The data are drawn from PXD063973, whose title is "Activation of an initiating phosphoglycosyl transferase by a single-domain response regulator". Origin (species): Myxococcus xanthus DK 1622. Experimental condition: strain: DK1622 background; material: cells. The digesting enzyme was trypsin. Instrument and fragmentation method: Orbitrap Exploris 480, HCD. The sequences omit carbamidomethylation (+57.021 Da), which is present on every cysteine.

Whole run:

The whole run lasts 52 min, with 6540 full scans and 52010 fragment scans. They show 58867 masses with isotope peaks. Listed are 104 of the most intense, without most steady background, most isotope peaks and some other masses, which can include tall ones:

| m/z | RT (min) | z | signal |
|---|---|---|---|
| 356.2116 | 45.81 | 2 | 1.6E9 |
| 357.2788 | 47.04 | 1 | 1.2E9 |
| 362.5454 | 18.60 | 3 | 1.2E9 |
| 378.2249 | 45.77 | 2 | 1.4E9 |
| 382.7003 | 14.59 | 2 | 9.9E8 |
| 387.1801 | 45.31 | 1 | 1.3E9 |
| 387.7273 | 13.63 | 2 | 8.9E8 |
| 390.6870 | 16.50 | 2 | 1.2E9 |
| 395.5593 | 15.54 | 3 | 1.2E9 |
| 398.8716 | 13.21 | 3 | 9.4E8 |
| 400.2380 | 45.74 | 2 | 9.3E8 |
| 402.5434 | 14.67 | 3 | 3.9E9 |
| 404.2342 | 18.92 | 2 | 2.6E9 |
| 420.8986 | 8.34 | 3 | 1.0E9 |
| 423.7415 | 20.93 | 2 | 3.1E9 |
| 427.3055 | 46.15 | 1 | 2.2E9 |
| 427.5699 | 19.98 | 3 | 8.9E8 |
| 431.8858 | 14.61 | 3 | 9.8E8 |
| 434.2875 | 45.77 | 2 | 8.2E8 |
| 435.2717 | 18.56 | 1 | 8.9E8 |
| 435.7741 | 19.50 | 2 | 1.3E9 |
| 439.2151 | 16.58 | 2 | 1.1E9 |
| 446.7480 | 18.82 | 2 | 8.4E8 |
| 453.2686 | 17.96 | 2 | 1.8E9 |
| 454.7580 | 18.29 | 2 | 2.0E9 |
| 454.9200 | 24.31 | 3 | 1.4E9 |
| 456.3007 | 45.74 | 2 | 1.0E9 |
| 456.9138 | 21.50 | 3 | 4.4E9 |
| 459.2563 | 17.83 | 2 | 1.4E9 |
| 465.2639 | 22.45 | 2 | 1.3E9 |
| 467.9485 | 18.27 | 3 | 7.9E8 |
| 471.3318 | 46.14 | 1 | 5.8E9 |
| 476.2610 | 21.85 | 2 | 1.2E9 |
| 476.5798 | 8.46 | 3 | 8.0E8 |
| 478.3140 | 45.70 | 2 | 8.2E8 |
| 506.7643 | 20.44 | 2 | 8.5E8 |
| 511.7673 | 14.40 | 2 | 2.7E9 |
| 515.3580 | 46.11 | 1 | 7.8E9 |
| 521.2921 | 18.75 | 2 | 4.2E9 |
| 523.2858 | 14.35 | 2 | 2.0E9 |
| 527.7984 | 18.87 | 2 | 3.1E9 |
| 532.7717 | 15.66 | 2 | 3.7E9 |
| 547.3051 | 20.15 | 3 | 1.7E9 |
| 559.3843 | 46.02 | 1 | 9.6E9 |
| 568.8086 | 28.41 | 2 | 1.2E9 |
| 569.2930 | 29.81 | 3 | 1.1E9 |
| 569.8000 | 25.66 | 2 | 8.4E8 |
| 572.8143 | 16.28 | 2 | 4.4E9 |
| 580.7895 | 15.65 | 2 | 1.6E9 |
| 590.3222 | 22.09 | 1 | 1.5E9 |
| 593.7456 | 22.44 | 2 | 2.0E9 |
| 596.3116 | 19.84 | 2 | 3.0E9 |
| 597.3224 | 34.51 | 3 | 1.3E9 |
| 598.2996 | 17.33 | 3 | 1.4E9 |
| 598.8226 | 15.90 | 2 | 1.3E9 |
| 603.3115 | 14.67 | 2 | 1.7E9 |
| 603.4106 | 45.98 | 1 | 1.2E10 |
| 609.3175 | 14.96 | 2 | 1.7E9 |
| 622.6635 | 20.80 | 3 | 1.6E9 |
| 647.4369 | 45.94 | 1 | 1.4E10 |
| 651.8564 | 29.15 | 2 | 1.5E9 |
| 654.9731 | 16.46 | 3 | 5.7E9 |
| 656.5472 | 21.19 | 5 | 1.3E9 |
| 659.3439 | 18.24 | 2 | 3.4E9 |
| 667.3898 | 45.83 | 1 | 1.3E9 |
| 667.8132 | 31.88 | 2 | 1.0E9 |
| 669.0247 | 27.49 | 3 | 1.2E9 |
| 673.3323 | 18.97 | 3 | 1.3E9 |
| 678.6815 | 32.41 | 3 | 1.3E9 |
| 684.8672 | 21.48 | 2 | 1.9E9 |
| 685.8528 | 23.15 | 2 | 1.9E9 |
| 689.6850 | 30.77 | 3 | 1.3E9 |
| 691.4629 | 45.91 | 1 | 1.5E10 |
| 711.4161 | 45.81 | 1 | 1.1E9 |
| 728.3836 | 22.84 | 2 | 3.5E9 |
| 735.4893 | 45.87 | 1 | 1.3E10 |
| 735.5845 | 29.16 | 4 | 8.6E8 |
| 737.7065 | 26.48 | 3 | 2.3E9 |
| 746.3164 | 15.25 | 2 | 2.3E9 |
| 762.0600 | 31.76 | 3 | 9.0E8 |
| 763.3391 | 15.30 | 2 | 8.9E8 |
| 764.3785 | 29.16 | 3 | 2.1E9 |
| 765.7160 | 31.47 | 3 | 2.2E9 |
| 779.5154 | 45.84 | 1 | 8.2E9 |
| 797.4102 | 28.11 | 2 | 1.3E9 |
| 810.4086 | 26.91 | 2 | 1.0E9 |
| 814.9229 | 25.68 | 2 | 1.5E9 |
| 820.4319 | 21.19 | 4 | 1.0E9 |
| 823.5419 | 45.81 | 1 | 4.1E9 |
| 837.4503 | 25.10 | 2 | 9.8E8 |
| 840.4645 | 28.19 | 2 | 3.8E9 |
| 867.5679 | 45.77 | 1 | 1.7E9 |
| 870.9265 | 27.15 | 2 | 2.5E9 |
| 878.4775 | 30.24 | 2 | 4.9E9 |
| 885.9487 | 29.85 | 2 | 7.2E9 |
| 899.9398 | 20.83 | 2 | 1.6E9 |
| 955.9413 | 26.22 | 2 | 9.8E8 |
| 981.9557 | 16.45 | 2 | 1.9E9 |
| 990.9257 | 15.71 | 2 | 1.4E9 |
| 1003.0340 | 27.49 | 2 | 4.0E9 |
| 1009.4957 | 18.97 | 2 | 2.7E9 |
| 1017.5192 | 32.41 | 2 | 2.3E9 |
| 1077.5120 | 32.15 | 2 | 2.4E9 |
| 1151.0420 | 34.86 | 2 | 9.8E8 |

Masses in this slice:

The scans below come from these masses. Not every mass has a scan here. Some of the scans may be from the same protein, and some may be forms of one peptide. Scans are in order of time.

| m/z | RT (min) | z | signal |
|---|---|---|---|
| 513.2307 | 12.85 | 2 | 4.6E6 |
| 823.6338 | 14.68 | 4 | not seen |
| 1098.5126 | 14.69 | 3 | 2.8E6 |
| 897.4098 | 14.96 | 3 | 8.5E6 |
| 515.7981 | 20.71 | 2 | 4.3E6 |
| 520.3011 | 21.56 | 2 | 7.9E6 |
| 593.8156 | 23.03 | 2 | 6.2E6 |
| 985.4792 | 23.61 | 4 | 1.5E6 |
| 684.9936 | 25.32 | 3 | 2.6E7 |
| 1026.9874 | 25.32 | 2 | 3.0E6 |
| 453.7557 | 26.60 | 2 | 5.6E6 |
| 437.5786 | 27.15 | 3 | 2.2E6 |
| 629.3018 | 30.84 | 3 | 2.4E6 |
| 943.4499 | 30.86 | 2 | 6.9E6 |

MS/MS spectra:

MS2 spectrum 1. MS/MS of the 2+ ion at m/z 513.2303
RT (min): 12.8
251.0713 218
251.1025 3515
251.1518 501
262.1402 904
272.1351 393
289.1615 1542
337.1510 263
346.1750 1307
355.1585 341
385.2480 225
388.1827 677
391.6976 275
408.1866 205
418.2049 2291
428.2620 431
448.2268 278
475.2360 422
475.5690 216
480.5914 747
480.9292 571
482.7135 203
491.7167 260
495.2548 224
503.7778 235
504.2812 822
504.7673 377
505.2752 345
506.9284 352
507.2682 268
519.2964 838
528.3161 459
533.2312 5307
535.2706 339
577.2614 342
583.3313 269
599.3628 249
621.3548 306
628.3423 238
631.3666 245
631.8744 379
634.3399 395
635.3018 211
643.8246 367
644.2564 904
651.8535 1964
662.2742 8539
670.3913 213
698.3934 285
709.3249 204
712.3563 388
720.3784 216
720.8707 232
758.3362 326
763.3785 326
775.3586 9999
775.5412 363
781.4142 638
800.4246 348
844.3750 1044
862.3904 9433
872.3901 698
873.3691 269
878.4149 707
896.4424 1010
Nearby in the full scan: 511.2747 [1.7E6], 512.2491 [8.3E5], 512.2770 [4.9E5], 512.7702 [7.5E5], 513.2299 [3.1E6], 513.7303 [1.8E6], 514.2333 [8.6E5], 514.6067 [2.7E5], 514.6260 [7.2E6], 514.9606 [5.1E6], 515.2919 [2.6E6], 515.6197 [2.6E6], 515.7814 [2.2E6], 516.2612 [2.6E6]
Likeliest peptide: YSLEDENR
Estimated confidence: 0.99
From: MaoC domain protein (MXAN_4672, Q1D3D5)
Assignments:
m/z 775.3586: y(6)
m/z 862.3904: y(7)
m/z 662.2742: y(5)
m/z 533.2312: y(4)
m/z 251.1025: b(2)
m/z 418.2049: y(3)
m/z 289.1615: y(2)
m/z 346.1750: b(3)-18
m/z 844.3750: y(7)-18
m/z 388.1827: y(6)(2+)
m/z 272.1351: y(2)-17
m/z 758.3362: y(6)-17

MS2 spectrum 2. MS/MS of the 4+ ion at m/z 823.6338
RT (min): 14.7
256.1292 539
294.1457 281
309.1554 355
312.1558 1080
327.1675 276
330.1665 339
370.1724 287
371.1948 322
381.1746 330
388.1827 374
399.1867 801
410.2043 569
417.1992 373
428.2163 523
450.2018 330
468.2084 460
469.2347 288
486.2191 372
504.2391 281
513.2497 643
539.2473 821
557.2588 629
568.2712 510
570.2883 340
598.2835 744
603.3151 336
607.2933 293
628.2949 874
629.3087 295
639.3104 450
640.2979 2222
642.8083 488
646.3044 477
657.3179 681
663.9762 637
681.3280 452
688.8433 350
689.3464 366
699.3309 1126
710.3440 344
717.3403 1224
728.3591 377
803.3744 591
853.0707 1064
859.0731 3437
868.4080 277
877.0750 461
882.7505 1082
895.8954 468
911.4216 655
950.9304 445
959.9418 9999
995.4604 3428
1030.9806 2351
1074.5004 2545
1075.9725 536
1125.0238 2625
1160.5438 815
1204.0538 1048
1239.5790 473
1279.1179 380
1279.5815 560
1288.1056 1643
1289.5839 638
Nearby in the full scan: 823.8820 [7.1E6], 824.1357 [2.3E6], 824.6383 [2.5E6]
Likeliest peptide: ESLSSAAAPASATSAAPSEGGDEADERREGVTSK
Estimated confidence: 0.90
From: MaoC domain protein (MXAN_4672, Q1D3D5)
Assignments:
m/z 959.9418: y(18)(2+)
m/z 859.0731: y(26)(3+)
m/z 995.4604: y(19)(2+)
m/z 1125.0238: y(22)(2+)
m/z 1074.5004: y(21)(2+)
m/z 1030.9806: y(20)(2+)
m/z 640.2979: y(18)(3+)
m/z 1288.1056: y(26)(2+)
m/z 717.3403: b(8)
m/z 699.3309: b(8)-18
m/z 882.7505: y(27)(3+)
m/z 312.1558: b(3)-18
m/z 1204.0538: y(24)(2+)
m/z 628.2949: b(7)-18
m/z 1160.5438: y(23)(2+)
m/z 399.1867: b(4)-18
m/z 911.4216: y(17)(2+)
m/z 663.9762: y(19)(3+)
m/z 557.2588: b(6)-18
m/z 803.3744: y(15)(2+)
m/z 1279.5815: y(26)-17(2+)
m/z 256.1292: int. PAS
m/z 428.2163: int. PASAT
m/z 646.3044: b(7)
m/z 1239.5790: y(25)(2+)
m/z 950.9304: y(18)-18(2+)
m/z 417.1992: b(4)
m/z 486.2191: b(5)-18
m/z 689.3464: a(8)
m/z 688.8433: y(12)(2+)
m/z 330.1665: b(3)
m/z 504.2391: b(5)
m/z 327.1675: int. APAS

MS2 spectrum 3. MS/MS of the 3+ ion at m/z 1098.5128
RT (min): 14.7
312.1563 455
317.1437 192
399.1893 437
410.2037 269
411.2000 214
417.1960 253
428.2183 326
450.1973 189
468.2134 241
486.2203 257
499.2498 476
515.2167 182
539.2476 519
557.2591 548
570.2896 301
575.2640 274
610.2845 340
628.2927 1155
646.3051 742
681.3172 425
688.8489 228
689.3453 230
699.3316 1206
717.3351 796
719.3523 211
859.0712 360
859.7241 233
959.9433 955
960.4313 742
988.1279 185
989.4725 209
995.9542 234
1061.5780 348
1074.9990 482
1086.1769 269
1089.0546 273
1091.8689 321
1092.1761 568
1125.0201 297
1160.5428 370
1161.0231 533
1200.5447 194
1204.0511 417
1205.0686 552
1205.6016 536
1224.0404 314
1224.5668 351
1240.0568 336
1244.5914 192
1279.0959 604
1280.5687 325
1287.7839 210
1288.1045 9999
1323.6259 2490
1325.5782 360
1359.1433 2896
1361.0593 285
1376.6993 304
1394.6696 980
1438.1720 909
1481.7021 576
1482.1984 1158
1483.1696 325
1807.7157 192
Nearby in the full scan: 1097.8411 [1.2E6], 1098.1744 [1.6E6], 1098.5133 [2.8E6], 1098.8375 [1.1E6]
Likeliest peptide: ESLSSAAAPASATSAAPSEGGDEADERREGVTSK selected as M+2
Estimated confidence: 0.90
From: MaoC domain protein (MXAN_4672, Q1D3D5)
Assignments:
m/z 1288.1045: y(26)(2+)
m/z 1359.1433: y(28)(2+)
m/z 1323.6259: y(27)(2+)
m/z 699.3316: b(8)-18
m/z 1482.1984: y(31)(2+) M+1
m/z 628.2927: b(7)-18
m/z 1394.6696: y(29)(2+)
m/z 959.9433: y(18)(2+)
m/z 1438.1720: y(30)(2+)
m/z 717.3351: b(8)
m/z 646.3051: b(7)
m/z 1279.0959: y(26)-18(2+)
m/z 1481.7021: y(31)(2+)
m/z 1092.1761: parent-17(3+)
m/z 557.2591: b(6)-18
m/z 312.1563: b(3)-18
m/z 399.1893: b(4)-18
m/z 1204.0511: y(24)(2+)
m/z 1160.5428: y(23)(2+)
m/z 1061.5780: y(9)
m/z 428.2183: int. PASAT
m/z 1091.8689: parent-18(3+)
m/z 1376.6993: y(12)
m/z 1125.0201: y(22)(2+)
m/z 575.2640: b(6)
m/z 486.2203: b(5)-18
m/z 417.1960: b(4)
m/z 689.3453: y(12)(2+) M+1
m/z 688.8489: y(12)(2+)
m/z 988.1279: y(31)(3+)

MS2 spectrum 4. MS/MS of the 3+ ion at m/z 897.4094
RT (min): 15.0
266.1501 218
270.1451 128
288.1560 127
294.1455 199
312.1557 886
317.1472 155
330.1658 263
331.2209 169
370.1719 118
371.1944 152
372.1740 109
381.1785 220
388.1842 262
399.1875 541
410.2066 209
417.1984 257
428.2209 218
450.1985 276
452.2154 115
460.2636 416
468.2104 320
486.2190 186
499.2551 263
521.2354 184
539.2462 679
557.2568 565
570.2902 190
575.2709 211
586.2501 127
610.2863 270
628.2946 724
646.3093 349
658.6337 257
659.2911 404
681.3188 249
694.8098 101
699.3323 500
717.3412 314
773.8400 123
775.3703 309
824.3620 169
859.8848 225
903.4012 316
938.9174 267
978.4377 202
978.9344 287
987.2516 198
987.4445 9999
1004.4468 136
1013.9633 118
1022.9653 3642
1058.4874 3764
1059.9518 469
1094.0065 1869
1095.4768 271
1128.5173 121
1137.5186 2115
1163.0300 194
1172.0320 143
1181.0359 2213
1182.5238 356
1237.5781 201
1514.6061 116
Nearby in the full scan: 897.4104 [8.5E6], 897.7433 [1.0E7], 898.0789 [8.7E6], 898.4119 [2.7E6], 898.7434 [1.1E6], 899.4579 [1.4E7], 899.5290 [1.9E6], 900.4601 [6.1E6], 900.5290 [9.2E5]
Compared with scan 2, the neutral mass is about 601.30 Da lighter. Recurring here: scan 2's b(3), b(4), b(7) and b(8). Moved by the same mass, divided by the ion's charge: scan 2's y(12)(2+) to 388.1842 (y(6)(2+) here), y(18)(2+) to 659.2911 (y(12)(2+) here), y(19)(2+) to 694.8098 (y(13)(2+) here), y(21)(2+) to 773.8400 (y(15)(2+) here), y(22)(2+) to 824.3620 (y(16)(2+) here).
Likeliest peptide: ESLSSAAAPASATSAAPSEGGDEADERR
Estimated confidence: 0.99
From: MaoC domain protein (MXAN_4672, Q1D3D5)
Assignments:
m/z 987.4445: y(20)(2+)
m/z 1058.4874: y(22)(2+)
m/z 1022.9653: y(21)(2+)
m/z 1181.0359: y(25)(2+)
m/z 1137.5186: y(24)(2+)
m/z 1094.0065: y(23)(2+)
m/z 312.1557: b(3)-18
m/z 628.2946: b(7)-18
m/z 557.2568: b(6)-18
m/z 399.1875: b(4)-18
m/z 699.3323: b(8)-18
m/z 460.2636: y(3)
m/z 659.2911: y(12)(2+)
m/z 646.3093: b(7)
m/z 903.4012: y(18)(2+)
m/z 717.3412: b(8)
m/z 775.3703: y(6)
m/z 978.9344: y(20)-17(2+)
m/z 938.9174: y(19)(2+)
m/z 330.1658: b(3)
m/z 388.1842: y(6)(2+)
m/z 417.1984: b(4)
m/z 859.8848: y(17)(2+)
m/z 575.2709: b(6)
m/z 978.4377: y(20)-18(2+)
m/z 1237.5781: y(26)(2+)
m/z 486.2190: b(5)-18
m/z 824.3620: y(16)(2+)
m/z 331.2209: y(2)
m/z 317.1472: int. SSAA
m/z 1172.0320: y(25)-18(2+)
m/z 1004.4468: y(9)
m/z 270.1451: int. SLS-18
m/z 288.1560: int. SLS
m/z 773.8400: y(15)(2+)
m/z 1128.5173: y(24)-18(2+)
m/z 1013.9633: y(21)-18(2+)
m/z 694.8098: y(13)(2+)

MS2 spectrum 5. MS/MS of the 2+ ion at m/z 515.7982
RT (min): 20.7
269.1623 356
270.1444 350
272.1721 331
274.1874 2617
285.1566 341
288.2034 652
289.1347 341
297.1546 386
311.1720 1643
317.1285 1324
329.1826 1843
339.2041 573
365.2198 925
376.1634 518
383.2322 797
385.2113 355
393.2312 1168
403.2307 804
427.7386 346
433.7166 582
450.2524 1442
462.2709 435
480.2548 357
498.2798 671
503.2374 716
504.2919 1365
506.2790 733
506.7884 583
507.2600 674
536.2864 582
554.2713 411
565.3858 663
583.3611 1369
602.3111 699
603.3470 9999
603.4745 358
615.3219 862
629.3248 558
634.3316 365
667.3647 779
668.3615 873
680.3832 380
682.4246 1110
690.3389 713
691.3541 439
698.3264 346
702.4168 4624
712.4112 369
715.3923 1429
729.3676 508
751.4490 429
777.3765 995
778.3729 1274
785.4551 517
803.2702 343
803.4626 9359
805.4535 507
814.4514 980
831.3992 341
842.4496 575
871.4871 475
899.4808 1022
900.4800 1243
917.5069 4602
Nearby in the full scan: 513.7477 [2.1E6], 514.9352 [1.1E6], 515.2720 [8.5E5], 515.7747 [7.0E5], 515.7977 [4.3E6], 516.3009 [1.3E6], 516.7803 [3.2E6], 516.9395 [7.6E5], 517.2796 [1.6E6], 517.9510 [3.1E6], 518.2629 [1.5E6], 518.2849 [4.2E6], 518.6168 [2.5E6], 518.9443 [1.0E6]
Likeliest peptide: INTVSLEVR
Estimated confidence: 0.99
From: Aminoglycoside phosphotransferase domain-containing protein (MXAN_5235, Q1D1T6)
Assignments:
m/z 603.3470: y(5)
m/z 803.4626: y(7)
m/z 702.4168: y(6)
m/z 917.5069: y(8)
m/z 274.1874: y(2)
m/z 329.1826: b(3)
m/z 311.1720: b(3)-18
m/z 450.2524: y(8)-18(2+)
m/z 900.4800: y(8)-17
m/z 393.2312: y(7)-18(2+)
m/z 403.2307: y(3)
m/z 506.7884: parent-18(2+)
m/z 785.4551: y(7)-18

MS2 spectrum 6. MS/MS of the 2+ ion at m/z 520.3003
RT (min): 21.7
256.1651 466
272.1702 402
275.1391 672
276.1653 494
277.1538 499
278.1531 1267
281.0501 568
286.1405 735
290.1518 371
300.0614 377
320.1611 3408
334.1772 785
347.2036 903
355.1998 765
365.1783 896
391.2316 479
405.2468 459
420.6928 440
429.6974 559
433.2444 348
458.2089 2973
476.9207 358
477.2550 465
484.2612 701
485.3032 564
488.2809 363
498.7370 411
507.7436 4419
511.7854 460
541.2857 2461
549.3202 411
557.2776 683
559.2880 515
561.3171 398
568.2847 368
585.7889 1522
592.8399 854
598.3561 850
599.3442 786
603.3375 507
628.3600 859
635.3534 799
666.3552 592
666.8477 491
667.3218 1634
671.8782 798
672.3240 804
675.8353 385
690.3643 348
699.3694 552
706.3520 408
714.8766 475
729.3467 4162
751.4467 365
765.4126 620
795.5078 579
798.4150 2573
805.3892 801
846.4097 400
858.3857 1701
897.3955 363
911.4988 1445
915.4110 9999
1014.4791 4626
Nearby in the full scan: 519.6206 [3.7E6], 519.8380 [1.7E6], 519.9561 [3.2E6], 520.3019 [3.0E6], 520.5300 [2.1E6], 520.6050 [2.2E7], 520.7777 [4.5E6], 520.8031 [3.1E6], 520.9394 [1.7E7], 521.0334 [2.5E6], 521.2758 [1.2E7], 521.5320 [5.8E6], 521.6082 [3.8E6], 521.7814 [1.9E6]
Likeliest peptide: KLYFEAIR
Estimated confidence: 0.90
From: MaoC domain protein (MXAN_4672, Q1D3D5)
Assignments:
m/z 798.4150: y(6)
m/z 911.4988: y(7)
m/z 635.3534: y(5)
m/z 511.7854: parent-17(2+)
m/z 405.2468: b(3)
m/z 488.2809: y(4)
m/z 433.2444: b(7)(2+)
Likely co-fragmented peptide: ILYGVVGEGMGHATR [z=3] - y(2) 276.1653, y(3) 347.2036, y(4) 484.2612, y(5) 541.2857, y(6) 672.3240, y(7) 729.3467, y(8) 858.3857, y(9) 915.4110, y(10) 1014.4791

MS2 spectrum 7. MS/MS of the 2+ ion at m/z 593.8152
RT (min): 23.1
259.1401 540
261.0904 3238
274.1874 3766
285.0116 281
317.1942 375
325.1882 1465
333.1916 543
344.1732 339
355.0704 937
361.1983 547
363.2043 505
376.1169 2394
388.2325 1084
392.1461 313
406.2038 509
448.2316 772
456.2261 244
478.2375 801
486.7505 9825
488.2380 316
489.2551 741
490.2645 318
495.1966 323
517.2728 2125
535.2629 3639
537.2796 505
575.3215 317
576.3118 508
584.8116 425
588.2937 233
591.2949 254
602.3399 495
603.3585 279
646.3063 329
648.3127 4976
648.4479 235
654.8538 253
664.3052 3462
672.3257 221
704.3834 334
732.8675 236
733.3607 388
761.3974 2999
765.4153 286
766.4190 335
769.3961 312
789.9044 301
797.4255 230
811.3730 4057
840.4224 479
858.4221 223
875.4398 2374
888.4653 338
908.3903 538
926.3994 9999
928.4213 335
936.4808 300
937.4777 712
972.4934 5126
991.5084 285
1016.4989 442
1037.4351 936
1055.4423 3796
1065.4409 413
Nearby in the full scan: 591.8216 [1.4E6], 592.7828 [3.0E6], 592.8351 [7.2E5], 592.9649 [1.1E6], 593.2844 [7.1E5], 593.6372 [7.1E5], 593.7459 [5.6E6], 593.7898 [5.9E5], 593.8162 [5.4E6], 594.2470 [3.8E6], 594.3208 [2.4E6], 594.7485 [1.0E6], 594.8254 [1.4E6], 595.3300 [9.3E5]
Likeliest peptide: LTPNIMEAAAR
Estimated confidence: 0.99
From: Aminoglycoside phosphotransferase domain-containing protein (MXAN_5235, Q1D1T6)
Assignments:
m/z 486.7505: y(9)(2+)
m/z 972.4934: y(9)
m/z 648.3127: y(6)
m/z 761.3974: y(7)
m/z 875.4398: y(8)
m/z 517.2728: y(5)
m/z 325.1882: int. PNI
m/z 388.2325: y(4)
m/z 478.2375: y(9)-17(2+)
m/z 259.1401: y(5)(2+)
m/z 537.2796: y(10)(2+)
m/z 584.8116: parent-18(2+)
m/z 317.1942: y(3)
m/z 456.2261: int. PNIM
m/z 858.4221: y(8)-17
Likely co-fragmented peptide: MEDFESSWR [z=2] - b(2) 261.0904, y(2) 361.1983, b(3) 376.1169, y(3) 448.2316, y(4) 535.2629, y(5) 664.3052, y(6) 811.3730, y(7) 926.3994, y(8) 1055.4423

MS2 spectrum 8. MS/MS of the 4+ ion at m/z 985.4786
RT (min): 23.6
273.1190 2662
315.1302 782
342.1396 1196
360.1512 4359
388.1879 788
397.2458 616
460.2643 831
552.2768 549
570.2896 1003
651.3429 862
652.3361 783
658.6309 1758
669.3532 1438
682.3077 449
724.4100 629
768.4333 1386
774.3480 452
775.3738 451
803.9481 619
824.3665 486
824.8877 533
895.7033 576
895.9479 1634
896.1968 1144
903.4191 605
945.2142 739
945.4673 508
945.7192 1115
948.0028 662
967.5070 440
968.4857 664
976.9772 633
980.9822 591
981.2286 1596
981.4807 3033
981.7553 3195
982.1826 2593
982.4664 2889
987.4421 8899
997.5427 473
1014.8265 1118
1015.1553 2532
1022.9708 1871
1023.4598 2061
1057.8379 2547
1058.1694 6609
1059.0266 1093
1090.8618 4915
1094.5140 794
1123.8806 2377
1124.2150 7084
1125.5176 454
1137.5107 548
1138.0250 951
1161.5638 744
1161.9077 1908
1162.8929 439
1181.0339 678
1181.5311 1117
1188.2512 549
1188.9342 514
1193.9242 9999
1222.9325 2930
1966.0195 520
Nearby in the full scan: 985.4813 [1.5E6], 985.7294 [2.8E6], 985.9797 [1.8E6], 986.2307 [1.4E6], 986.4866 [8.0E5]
Compared with scan 4, the neutral mass is about 1248.68 Da heavier. The peaks in common include scan 4's y(3), y(6), y(6)(2+), y(16)(2+), y(20)(2+), y(21)(2+), y(24)(2+) and y(25)(2+). Shifted by that mass: scan 4's b(8) to 1966.0195 (b(20) here).
Likeliest peptide: SGQSPIVVEVPRESLSSAAAPASATSAAPSEGGDEADERR
Estimated confidence: 0.90
From: MaoC domain protein (MXAN_4672, Q1D3D5)
Assignments:
m/z 1193.9242: y(36)(3+)
m/z 987.4421: y(20)(2+)
m/z 1124.2150: y(34)(3+) M+1
m/z 1058.1694: y(32)(3+) M+1
m/z 1090.8618: y(33)(3+)
m/z 360.1512: b(4)
m/z 981.4807: parent-17(4+) M+1
m/z 1222.9325: y(37)(3+)
m/z 273.1190: b(3)
m/z 1057.8379: y(32)(3+)
m/z 1015.1553: y(31)(3+) M+1
m/z 1123.8806: y(34)(3+)
m/z 1161.9077: y(35)(3+) M+1
m/z 1022.9708: y(21)(2+)
m/z 658.6309: y(20)(3+)
m/z 981.2286: parent-17(4+)
m/z 669.3532: b(7)
m/z 768.4333: b(8)
m/z 342.1396: b(4)-18
m/z 1014.8265: y(31)(3+)
m/z 1181.5311: y(25)(2+) M+1
m/z 1059.0266: b(22)-17(2+)
m/z 570.2896: b(6)
m/z 651.3429: b(7)-18
m/z 460.2643: y(3)
m/z 388.1879: y(6)(2+)
m/z 652.3361: b(7)-17
m/z 1161.5638: y(35)(3+)
m/z 1181.0339: y(25)(2+)
m/z 948.0028: b(19)(2+)
m/z 397.2458: int. SPIV
m/z 980.9822: parent-18(4+)
m/z 552.2768: b(6)-18
m/z 1137.5107: y(24)(2+)
m/z 1966.0195: b(20)
m/z 824.3665: y(16)(2+)
m/z 775.3738: y(6)
m/z 682.3077: y(21)(3+)

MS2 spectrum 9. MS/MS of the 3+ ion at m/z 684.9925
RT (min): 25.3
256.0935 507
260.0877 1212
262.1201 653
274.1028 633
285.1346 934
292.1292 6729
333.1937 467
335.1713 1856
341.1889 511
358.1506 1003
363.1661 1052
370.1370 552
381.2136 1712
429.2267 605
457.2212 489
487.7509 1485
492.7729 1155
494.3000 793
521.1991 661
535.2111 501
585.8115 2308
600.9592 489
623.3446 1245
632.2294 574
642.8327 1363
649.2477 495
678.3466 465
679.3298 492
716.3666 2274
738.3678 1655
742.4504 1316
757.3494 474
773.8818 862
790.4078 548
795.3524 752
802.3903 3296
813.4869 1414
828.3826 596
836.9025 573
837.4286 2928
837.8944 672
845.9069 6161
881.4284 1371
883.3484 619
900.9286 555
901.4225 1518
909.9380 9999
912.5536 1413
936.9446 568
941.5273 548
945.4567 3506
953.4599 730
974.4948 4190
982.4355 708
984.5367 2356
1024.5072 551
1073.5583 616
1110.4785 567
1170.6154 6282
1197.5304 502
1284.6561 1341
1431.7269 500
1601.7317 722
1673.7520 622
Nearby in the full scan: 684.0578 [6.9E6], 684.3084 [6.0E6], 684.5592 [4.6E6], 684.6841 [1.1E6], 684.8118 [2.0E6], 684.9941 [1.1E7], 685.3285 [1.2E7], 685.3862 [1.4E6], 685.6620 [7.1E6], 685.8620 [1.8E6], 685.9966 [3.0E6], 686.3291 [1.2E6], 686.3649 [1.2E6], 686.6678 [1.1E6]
Likeliest peptide: YAGASGDFNPVHVDELYAK
Estimated confidence: 0.99
From: MaoC domain protein (MXAN_4672, Q1D3D5)
Assignments:
m/z 909.9380: y(17)(2+)
m/z 292.1292: b(3)
m/z 1170.6154: y(10)
m/z 845.9069: y(15)(2+)
m/z 974.4948: y(8)
m/z 945.4567: y(18)(2+)
m/z 802.3903: y(14)(2+)
m/z 837.4286: y(7)
m/z 585.8115: y(10)(2+)
m/z 716.3666: y(12)(2+)
m/z 335.1713: a(4)
m/z 381.2136: y(3)
m/z 738.3678: y(6)
m/z 901.4225: y(17)-17(2+)
m/z 487.7509: y(8)(2+)
m/z 881.4284: y(16)(2+)
m/z 642.8327: y(11)(2+)
m/z 1284.6561: y(11)
m/z 623.3446: y(5)
m/z 260.0877: int. SGD
m/z 363.1661: b(4)
m/z 773.8818: y(13)(2+)
m/z 494.3000: y(4)
m/z 262.1201: int. FN
m/z 1073.5583: y(9)
m/z 836.9025: y(15)-18(2+)
m/z 936.9446: y(18)-17(2+)
m/z 900.9286: y(17)-18(2+)
m/z 1431.7269: y(12)

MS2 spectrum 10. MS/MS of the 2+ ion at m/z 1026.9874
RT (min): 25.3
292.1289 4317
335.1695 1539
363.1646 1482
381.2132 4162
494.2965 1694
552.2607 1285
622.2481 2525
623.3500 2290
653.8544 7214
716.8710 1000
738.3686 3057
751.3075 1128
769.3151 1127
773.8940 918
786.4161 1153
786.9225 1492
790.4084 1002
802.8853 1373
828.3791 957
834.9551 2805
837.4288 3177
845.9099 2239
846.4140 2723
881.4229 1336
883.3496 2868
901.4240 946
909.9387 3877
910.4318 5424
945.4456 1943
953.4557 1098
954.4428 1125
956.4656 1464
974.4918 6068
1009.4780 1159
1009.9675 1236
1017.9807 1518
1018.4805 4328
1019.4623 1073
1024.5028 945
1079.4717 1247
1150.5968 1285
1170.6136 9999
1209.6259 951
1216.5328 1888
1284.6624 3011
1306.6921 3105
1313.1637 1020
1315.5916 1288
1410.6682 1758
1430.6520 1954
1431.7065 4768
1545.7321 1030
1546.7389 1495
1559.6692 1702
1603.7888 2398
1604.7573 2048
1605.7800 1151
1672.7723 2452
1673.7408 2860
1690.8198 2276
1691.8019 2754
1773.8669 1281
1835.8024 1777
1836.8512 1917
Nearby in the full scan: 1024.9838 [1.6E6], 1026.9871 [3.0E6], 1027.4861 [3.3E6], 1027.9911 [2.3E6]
The same neutral mass as scan 9, in a different charge state and at about the same time. Shared peaks include scan 9's y(10), y(11), y(12), y(13)(2+), y(15)(2+), y(16)(2+), y(17)(2+) and y(18)(2+).
Likeliest peptide: YAGASGDFNPVHVDELYAK
Estimated confidence: 0.99
From: MaoC domain protein (MXAN_4672, Q1D3D5)
Assignments:
m/z 1170.6136: y(10)
m/z 974.4918: y(8)
m/z 1431.7065: y(12)
m/z 1018.4805: parent-17(2+)
m/z 292.1289: b(3)
m/z 381.2132: y(3)
m/z 909.9387: y(17)(2+)
m/z 837.4288: y(7)
m/z 738.3686: y(6)
m/z 1284.6624: y(11)
m/z 883.3496: b(9)
m/z 846.4140: y(15)(2+) M+1
m/z 622.2481: b(7)
m/z 1672.7723: b(16)
m/z 1603.7888: y(14)
m/z 623.3500: y(5)
m/z 1690.8198: y(15)
m/z 845.9099: y(15)(2+)
m/z 1430.6520: b(14)
m/z 945.4456: y(18)(2+)
m/z 1216.5328: b(12)
m/z 1835.8024: b(17)
m/z 1559.6692: b(15)
m/z 494.2965: y(4)
m/z 335.1695: a(4)
m/z 1017.9807: parent-18(2+)
m/z 1546.7389: y(13)
m/z 363.1646: b(4)
m/z 956.4656: y(8)-18
m/z 881.4229: y(16)(2+)
m/z 1315.5916: b(13)
m/z 1079.4717: b(11)
m/z 751.3075: b(8)-18
m/z 769.3151: b(8)
m/z 828.3791: b(16)-17(2+)
m/z 901.4240: y(17)-17(2+)
m/z 773.8940: y(13)(2+)

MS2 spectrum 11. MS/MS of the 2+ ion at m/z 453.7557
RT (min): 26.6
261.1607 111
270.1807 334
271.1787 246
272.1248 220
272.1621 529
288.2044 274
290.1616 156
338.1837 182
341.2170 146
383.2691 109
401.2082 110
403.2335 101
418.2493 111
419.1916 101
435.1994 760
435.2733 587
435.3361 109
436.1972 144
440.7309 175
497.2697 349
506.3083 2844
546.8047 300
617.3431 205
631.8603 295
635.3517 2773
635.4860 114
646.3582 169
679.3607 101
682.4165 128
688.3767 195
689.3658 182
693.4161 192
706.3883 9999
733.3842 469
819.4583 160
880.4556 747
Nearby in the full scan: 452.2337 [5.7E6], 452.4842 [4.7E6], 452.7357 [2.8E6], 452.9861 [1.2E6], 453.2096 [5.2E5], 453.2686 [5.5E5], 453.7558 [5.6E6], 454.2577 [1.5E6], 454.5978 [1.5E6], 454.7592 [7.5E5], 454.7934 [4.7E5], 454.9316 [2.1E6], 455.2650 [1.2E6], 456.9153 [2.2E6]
Likeliest peptide: SLAEAFLR
Estimated confidence: 0.99
From: Aminoglycoside phosphotransferase domain-containing protein (MXAN_5235, Q1D1T6)
Assignments:
m/z 706.3883: y(6)
m/z 506.3083: y(4)
m/z 635.3517: y(5)
m/z 435.2733: y(3)
m/z 272.1621: b(3)
m/z 288.2044: y(2)
m/z 271.1787: y(2)-17
m/z 272.1248: int. AEA
m/z 617.3431: y(5)-18
m/z 688.3767: y(6)-18
m/z 689.3658: y(6)-17
m/z 261.1607: int. FL
m/z 418.2493: y(3)-17
m/z 401.2082: b(4)
m/z 419.1916: int. AEAF

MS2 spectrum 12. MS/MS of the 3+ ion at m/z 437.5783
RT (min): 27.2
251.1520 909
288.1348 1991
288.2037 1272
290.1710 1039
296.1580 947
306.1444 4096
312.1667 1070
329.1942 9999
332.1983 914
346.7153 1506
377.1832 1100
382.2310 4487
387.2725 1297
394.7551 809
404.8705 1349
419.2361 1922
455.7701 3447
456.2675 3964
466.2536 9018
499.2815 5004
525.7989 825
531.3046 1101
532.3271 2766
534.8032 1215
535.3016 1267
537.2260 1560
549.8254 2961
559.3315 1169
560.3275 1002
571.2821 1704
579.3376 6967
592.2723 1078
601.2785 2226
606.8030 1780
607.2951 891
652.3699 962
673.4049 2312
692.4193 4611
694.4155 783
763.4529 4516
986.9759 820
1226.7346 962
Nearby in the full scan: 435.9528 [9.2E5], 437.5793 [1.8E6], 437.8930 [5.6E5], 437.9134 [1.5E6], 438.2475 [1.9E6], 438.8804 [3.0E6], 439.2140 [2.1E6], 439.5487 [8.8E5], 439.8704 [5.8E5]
Likeliest peptide: ELASFALLHPGR
Estimated confidence: 0.99
From: Aminoglycoside phosphotransferase domain-containing protein (MXAN_5235, Q1D1T6)
Assignments:
m/z 329.1942: y(3)
m/z 466.2536: y(4)
m/z 579.3376: y(5)
m/z 499.2815: y(9)(2+)
m/z 692.4193: y(6)
m/z 763.4529: y(7)
m/z 382.2310: y(7)(2+)
m/z 306.1444: int. ASF
m/z 456.2675: y(8)(2+) M+1
m/z 455.7701: y(8)(2+)
m/z 288.1348: int. ASF-18
m/z 346.7153: y(6)(2+)
m/z 535.3016: y(10)(2+) M+1
m/z 534.8032: y(10)(2+)
m/z 377.1832: int. ASFA
m/z 312.1667: y(3)-17
m/z 290.1710: y(5)(2+)
m/z 296.1580: b(3)-18
m/z 332.1983: int. FAL
m/z 251.1520: int. LH
m/z 525.7989: y(10)-18(2+)

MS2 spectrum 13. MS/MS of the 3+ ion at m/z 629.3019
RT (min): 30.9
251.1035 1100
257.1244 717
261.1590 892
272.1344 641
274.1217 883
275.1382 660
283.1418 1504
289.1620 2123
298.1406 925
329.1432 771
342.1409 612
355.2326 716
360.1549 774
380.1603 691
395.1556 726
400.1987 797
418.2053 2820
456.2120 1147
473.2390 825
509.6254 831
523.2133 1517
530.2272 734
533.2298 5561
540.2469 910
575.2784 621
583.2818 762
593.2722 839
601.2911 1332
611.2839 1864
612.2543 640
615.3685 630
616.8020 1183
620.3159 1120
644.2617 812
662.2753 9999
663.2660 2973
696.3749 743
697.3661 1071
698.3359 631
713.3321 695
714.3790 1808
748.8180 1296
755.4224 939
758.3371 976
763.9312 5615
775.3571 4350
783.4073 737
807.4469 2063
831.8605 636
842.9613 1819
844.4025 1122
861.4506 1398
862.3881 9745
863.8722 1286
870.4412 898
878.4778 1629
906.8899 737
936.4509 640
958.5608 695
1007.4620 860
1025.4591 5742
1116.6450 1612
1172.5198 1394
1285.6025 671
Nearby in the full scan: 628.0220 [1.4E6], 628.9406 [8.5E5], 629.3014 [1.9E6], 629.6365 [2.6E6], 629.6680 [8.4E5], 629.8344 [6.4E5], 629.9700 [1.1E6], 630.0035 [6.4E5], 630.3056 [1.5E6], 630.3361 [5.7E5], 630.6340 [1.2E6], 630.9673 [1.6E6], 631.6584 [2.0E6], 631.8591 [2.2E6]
Relative to scan 1, the neutral mass is about 860.44 Da heavier. Recurring here: scan 1's y(2), y(3), y(4), y(5), y(6) and y(7).
Likeliest peptide: GSSQIQLFYSLEDENR
Estimated confidence: 0.99
From: MaoC domain protein (MXAN_4672, Q1D3D5)
Assignments:
m/z 662.2753: y(5)
m/z 862.3881: y(7)
m/z 1025.4591: y(8)
m/z 533.2298: y(4)
m/z 775.3571: y(6)
m/z 418.2053: y(3)
m/z 289.1620: y(2)
m/z 714.3790: b(7)
m/z 861.4506: b(8)
m/z 1172.5198: y(9)
m/z 601.2911: b(6)
m/z 456.2120: b(5)-17
m/z 251.1035: int. YS
m/z 758.3371: y(6)-17
m/z 261.1590: int. LF
m/z 1007.4620: y(8)-18
m/z 473.2390: b(5)
m/z 644.2617: y(5)-18
m/z 400.1987: y(3)-18
m/z 360.1549: b(4)
m/z 583.2818: b(6)-18
m/z 696.3749: b(7)-18
m/z 355.2326: int. IQL
m/z 1285.6025: y(10)
m/z 272.1344: y(2)-17
m/z 698.3359: y(11)-18(2+)
m/z 342.1409: b(4)-18

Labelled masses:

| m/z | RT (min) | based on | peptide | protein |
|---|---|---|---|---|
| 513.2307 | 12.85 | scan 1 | YSLEDENR | MaoC domain protein (Q1D3D5) |
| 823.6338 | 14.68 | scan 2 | ESLSSAAAPASATSAAPSEGGDEADERREGVTSK | MaoC domain protein (Q1D3D5) |
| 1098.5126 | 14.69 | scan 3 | ESLSSAAAPASATSAAPSEGGDEADERREGVTSK selected as M+2 | MaoC domain protein (Q1D3D5) |
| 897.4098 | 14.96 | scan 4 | ESLSSAAAPASATSAAPSEGGDEADERR | MaoC domain protein (Q1D3D5) |
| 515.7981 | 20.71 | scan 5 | INTVSLEVR | Aminoglycoside phosphotransferase domain-containing protein (Q1D1T6) |
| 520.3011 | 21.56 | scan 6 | KLYFEAIR | MaoC domain protein (Q1D3D5) |
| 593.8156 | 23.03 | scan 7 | LTPNIMEAAAR | Aminoglycoside phosphotransferase domain-containing protein (Q1D1T6) |
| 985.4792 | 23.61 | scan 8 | SGQSPIVVEVPRESLSSAAAPASATSAAPSEGGDEADERR | MaoC domain protein (Q1D3D5) |
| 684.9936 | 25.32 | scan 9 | YAGASGDFNPVHVDELYAK | MaoC domain protein (Q1D3D5) |
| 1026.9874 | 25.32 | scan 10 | YAGASGDFNPVHVDELYAK | MaoC domain protein (Q1D3D5) |
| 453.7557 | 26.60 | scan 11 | SLAEAFLR | Aminoglycoside phosphotransferase domain-containing protein (Q1D1T6) |
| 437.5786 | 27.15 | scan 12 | ELASFALLHPGR | Aminoglycoside phosphotransferase domain-containing protein (Q1D1T6) |
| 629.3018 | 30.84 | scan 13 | GSSQIQLFYSLEDENR | MaoC domain protein (Q1D3D5) |
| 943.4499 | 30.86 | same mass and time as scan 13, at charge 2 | GSSQIQLFYSLEDENR | MaoC domain protein (Q1D3D5) |

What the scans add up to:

- Scans 1, 2, 3, 4, 6, 8, 9, 10 and 13: 7 peptides of MaoC domain protein (MXAN_4672, Q1D3D5). These scans cover residues 6-13, 34-52, 135-150 and 153-198 of its 221 residues.
- Scans 5, 7, 11 and 12: 4 peptides of Aminoglycoside phosphotransferase domain-containing protein (MXAN_5235, Q1D1T6). These scans cover residues 24-32, 77-88, 117-127 and 204-211 of its 279 residues.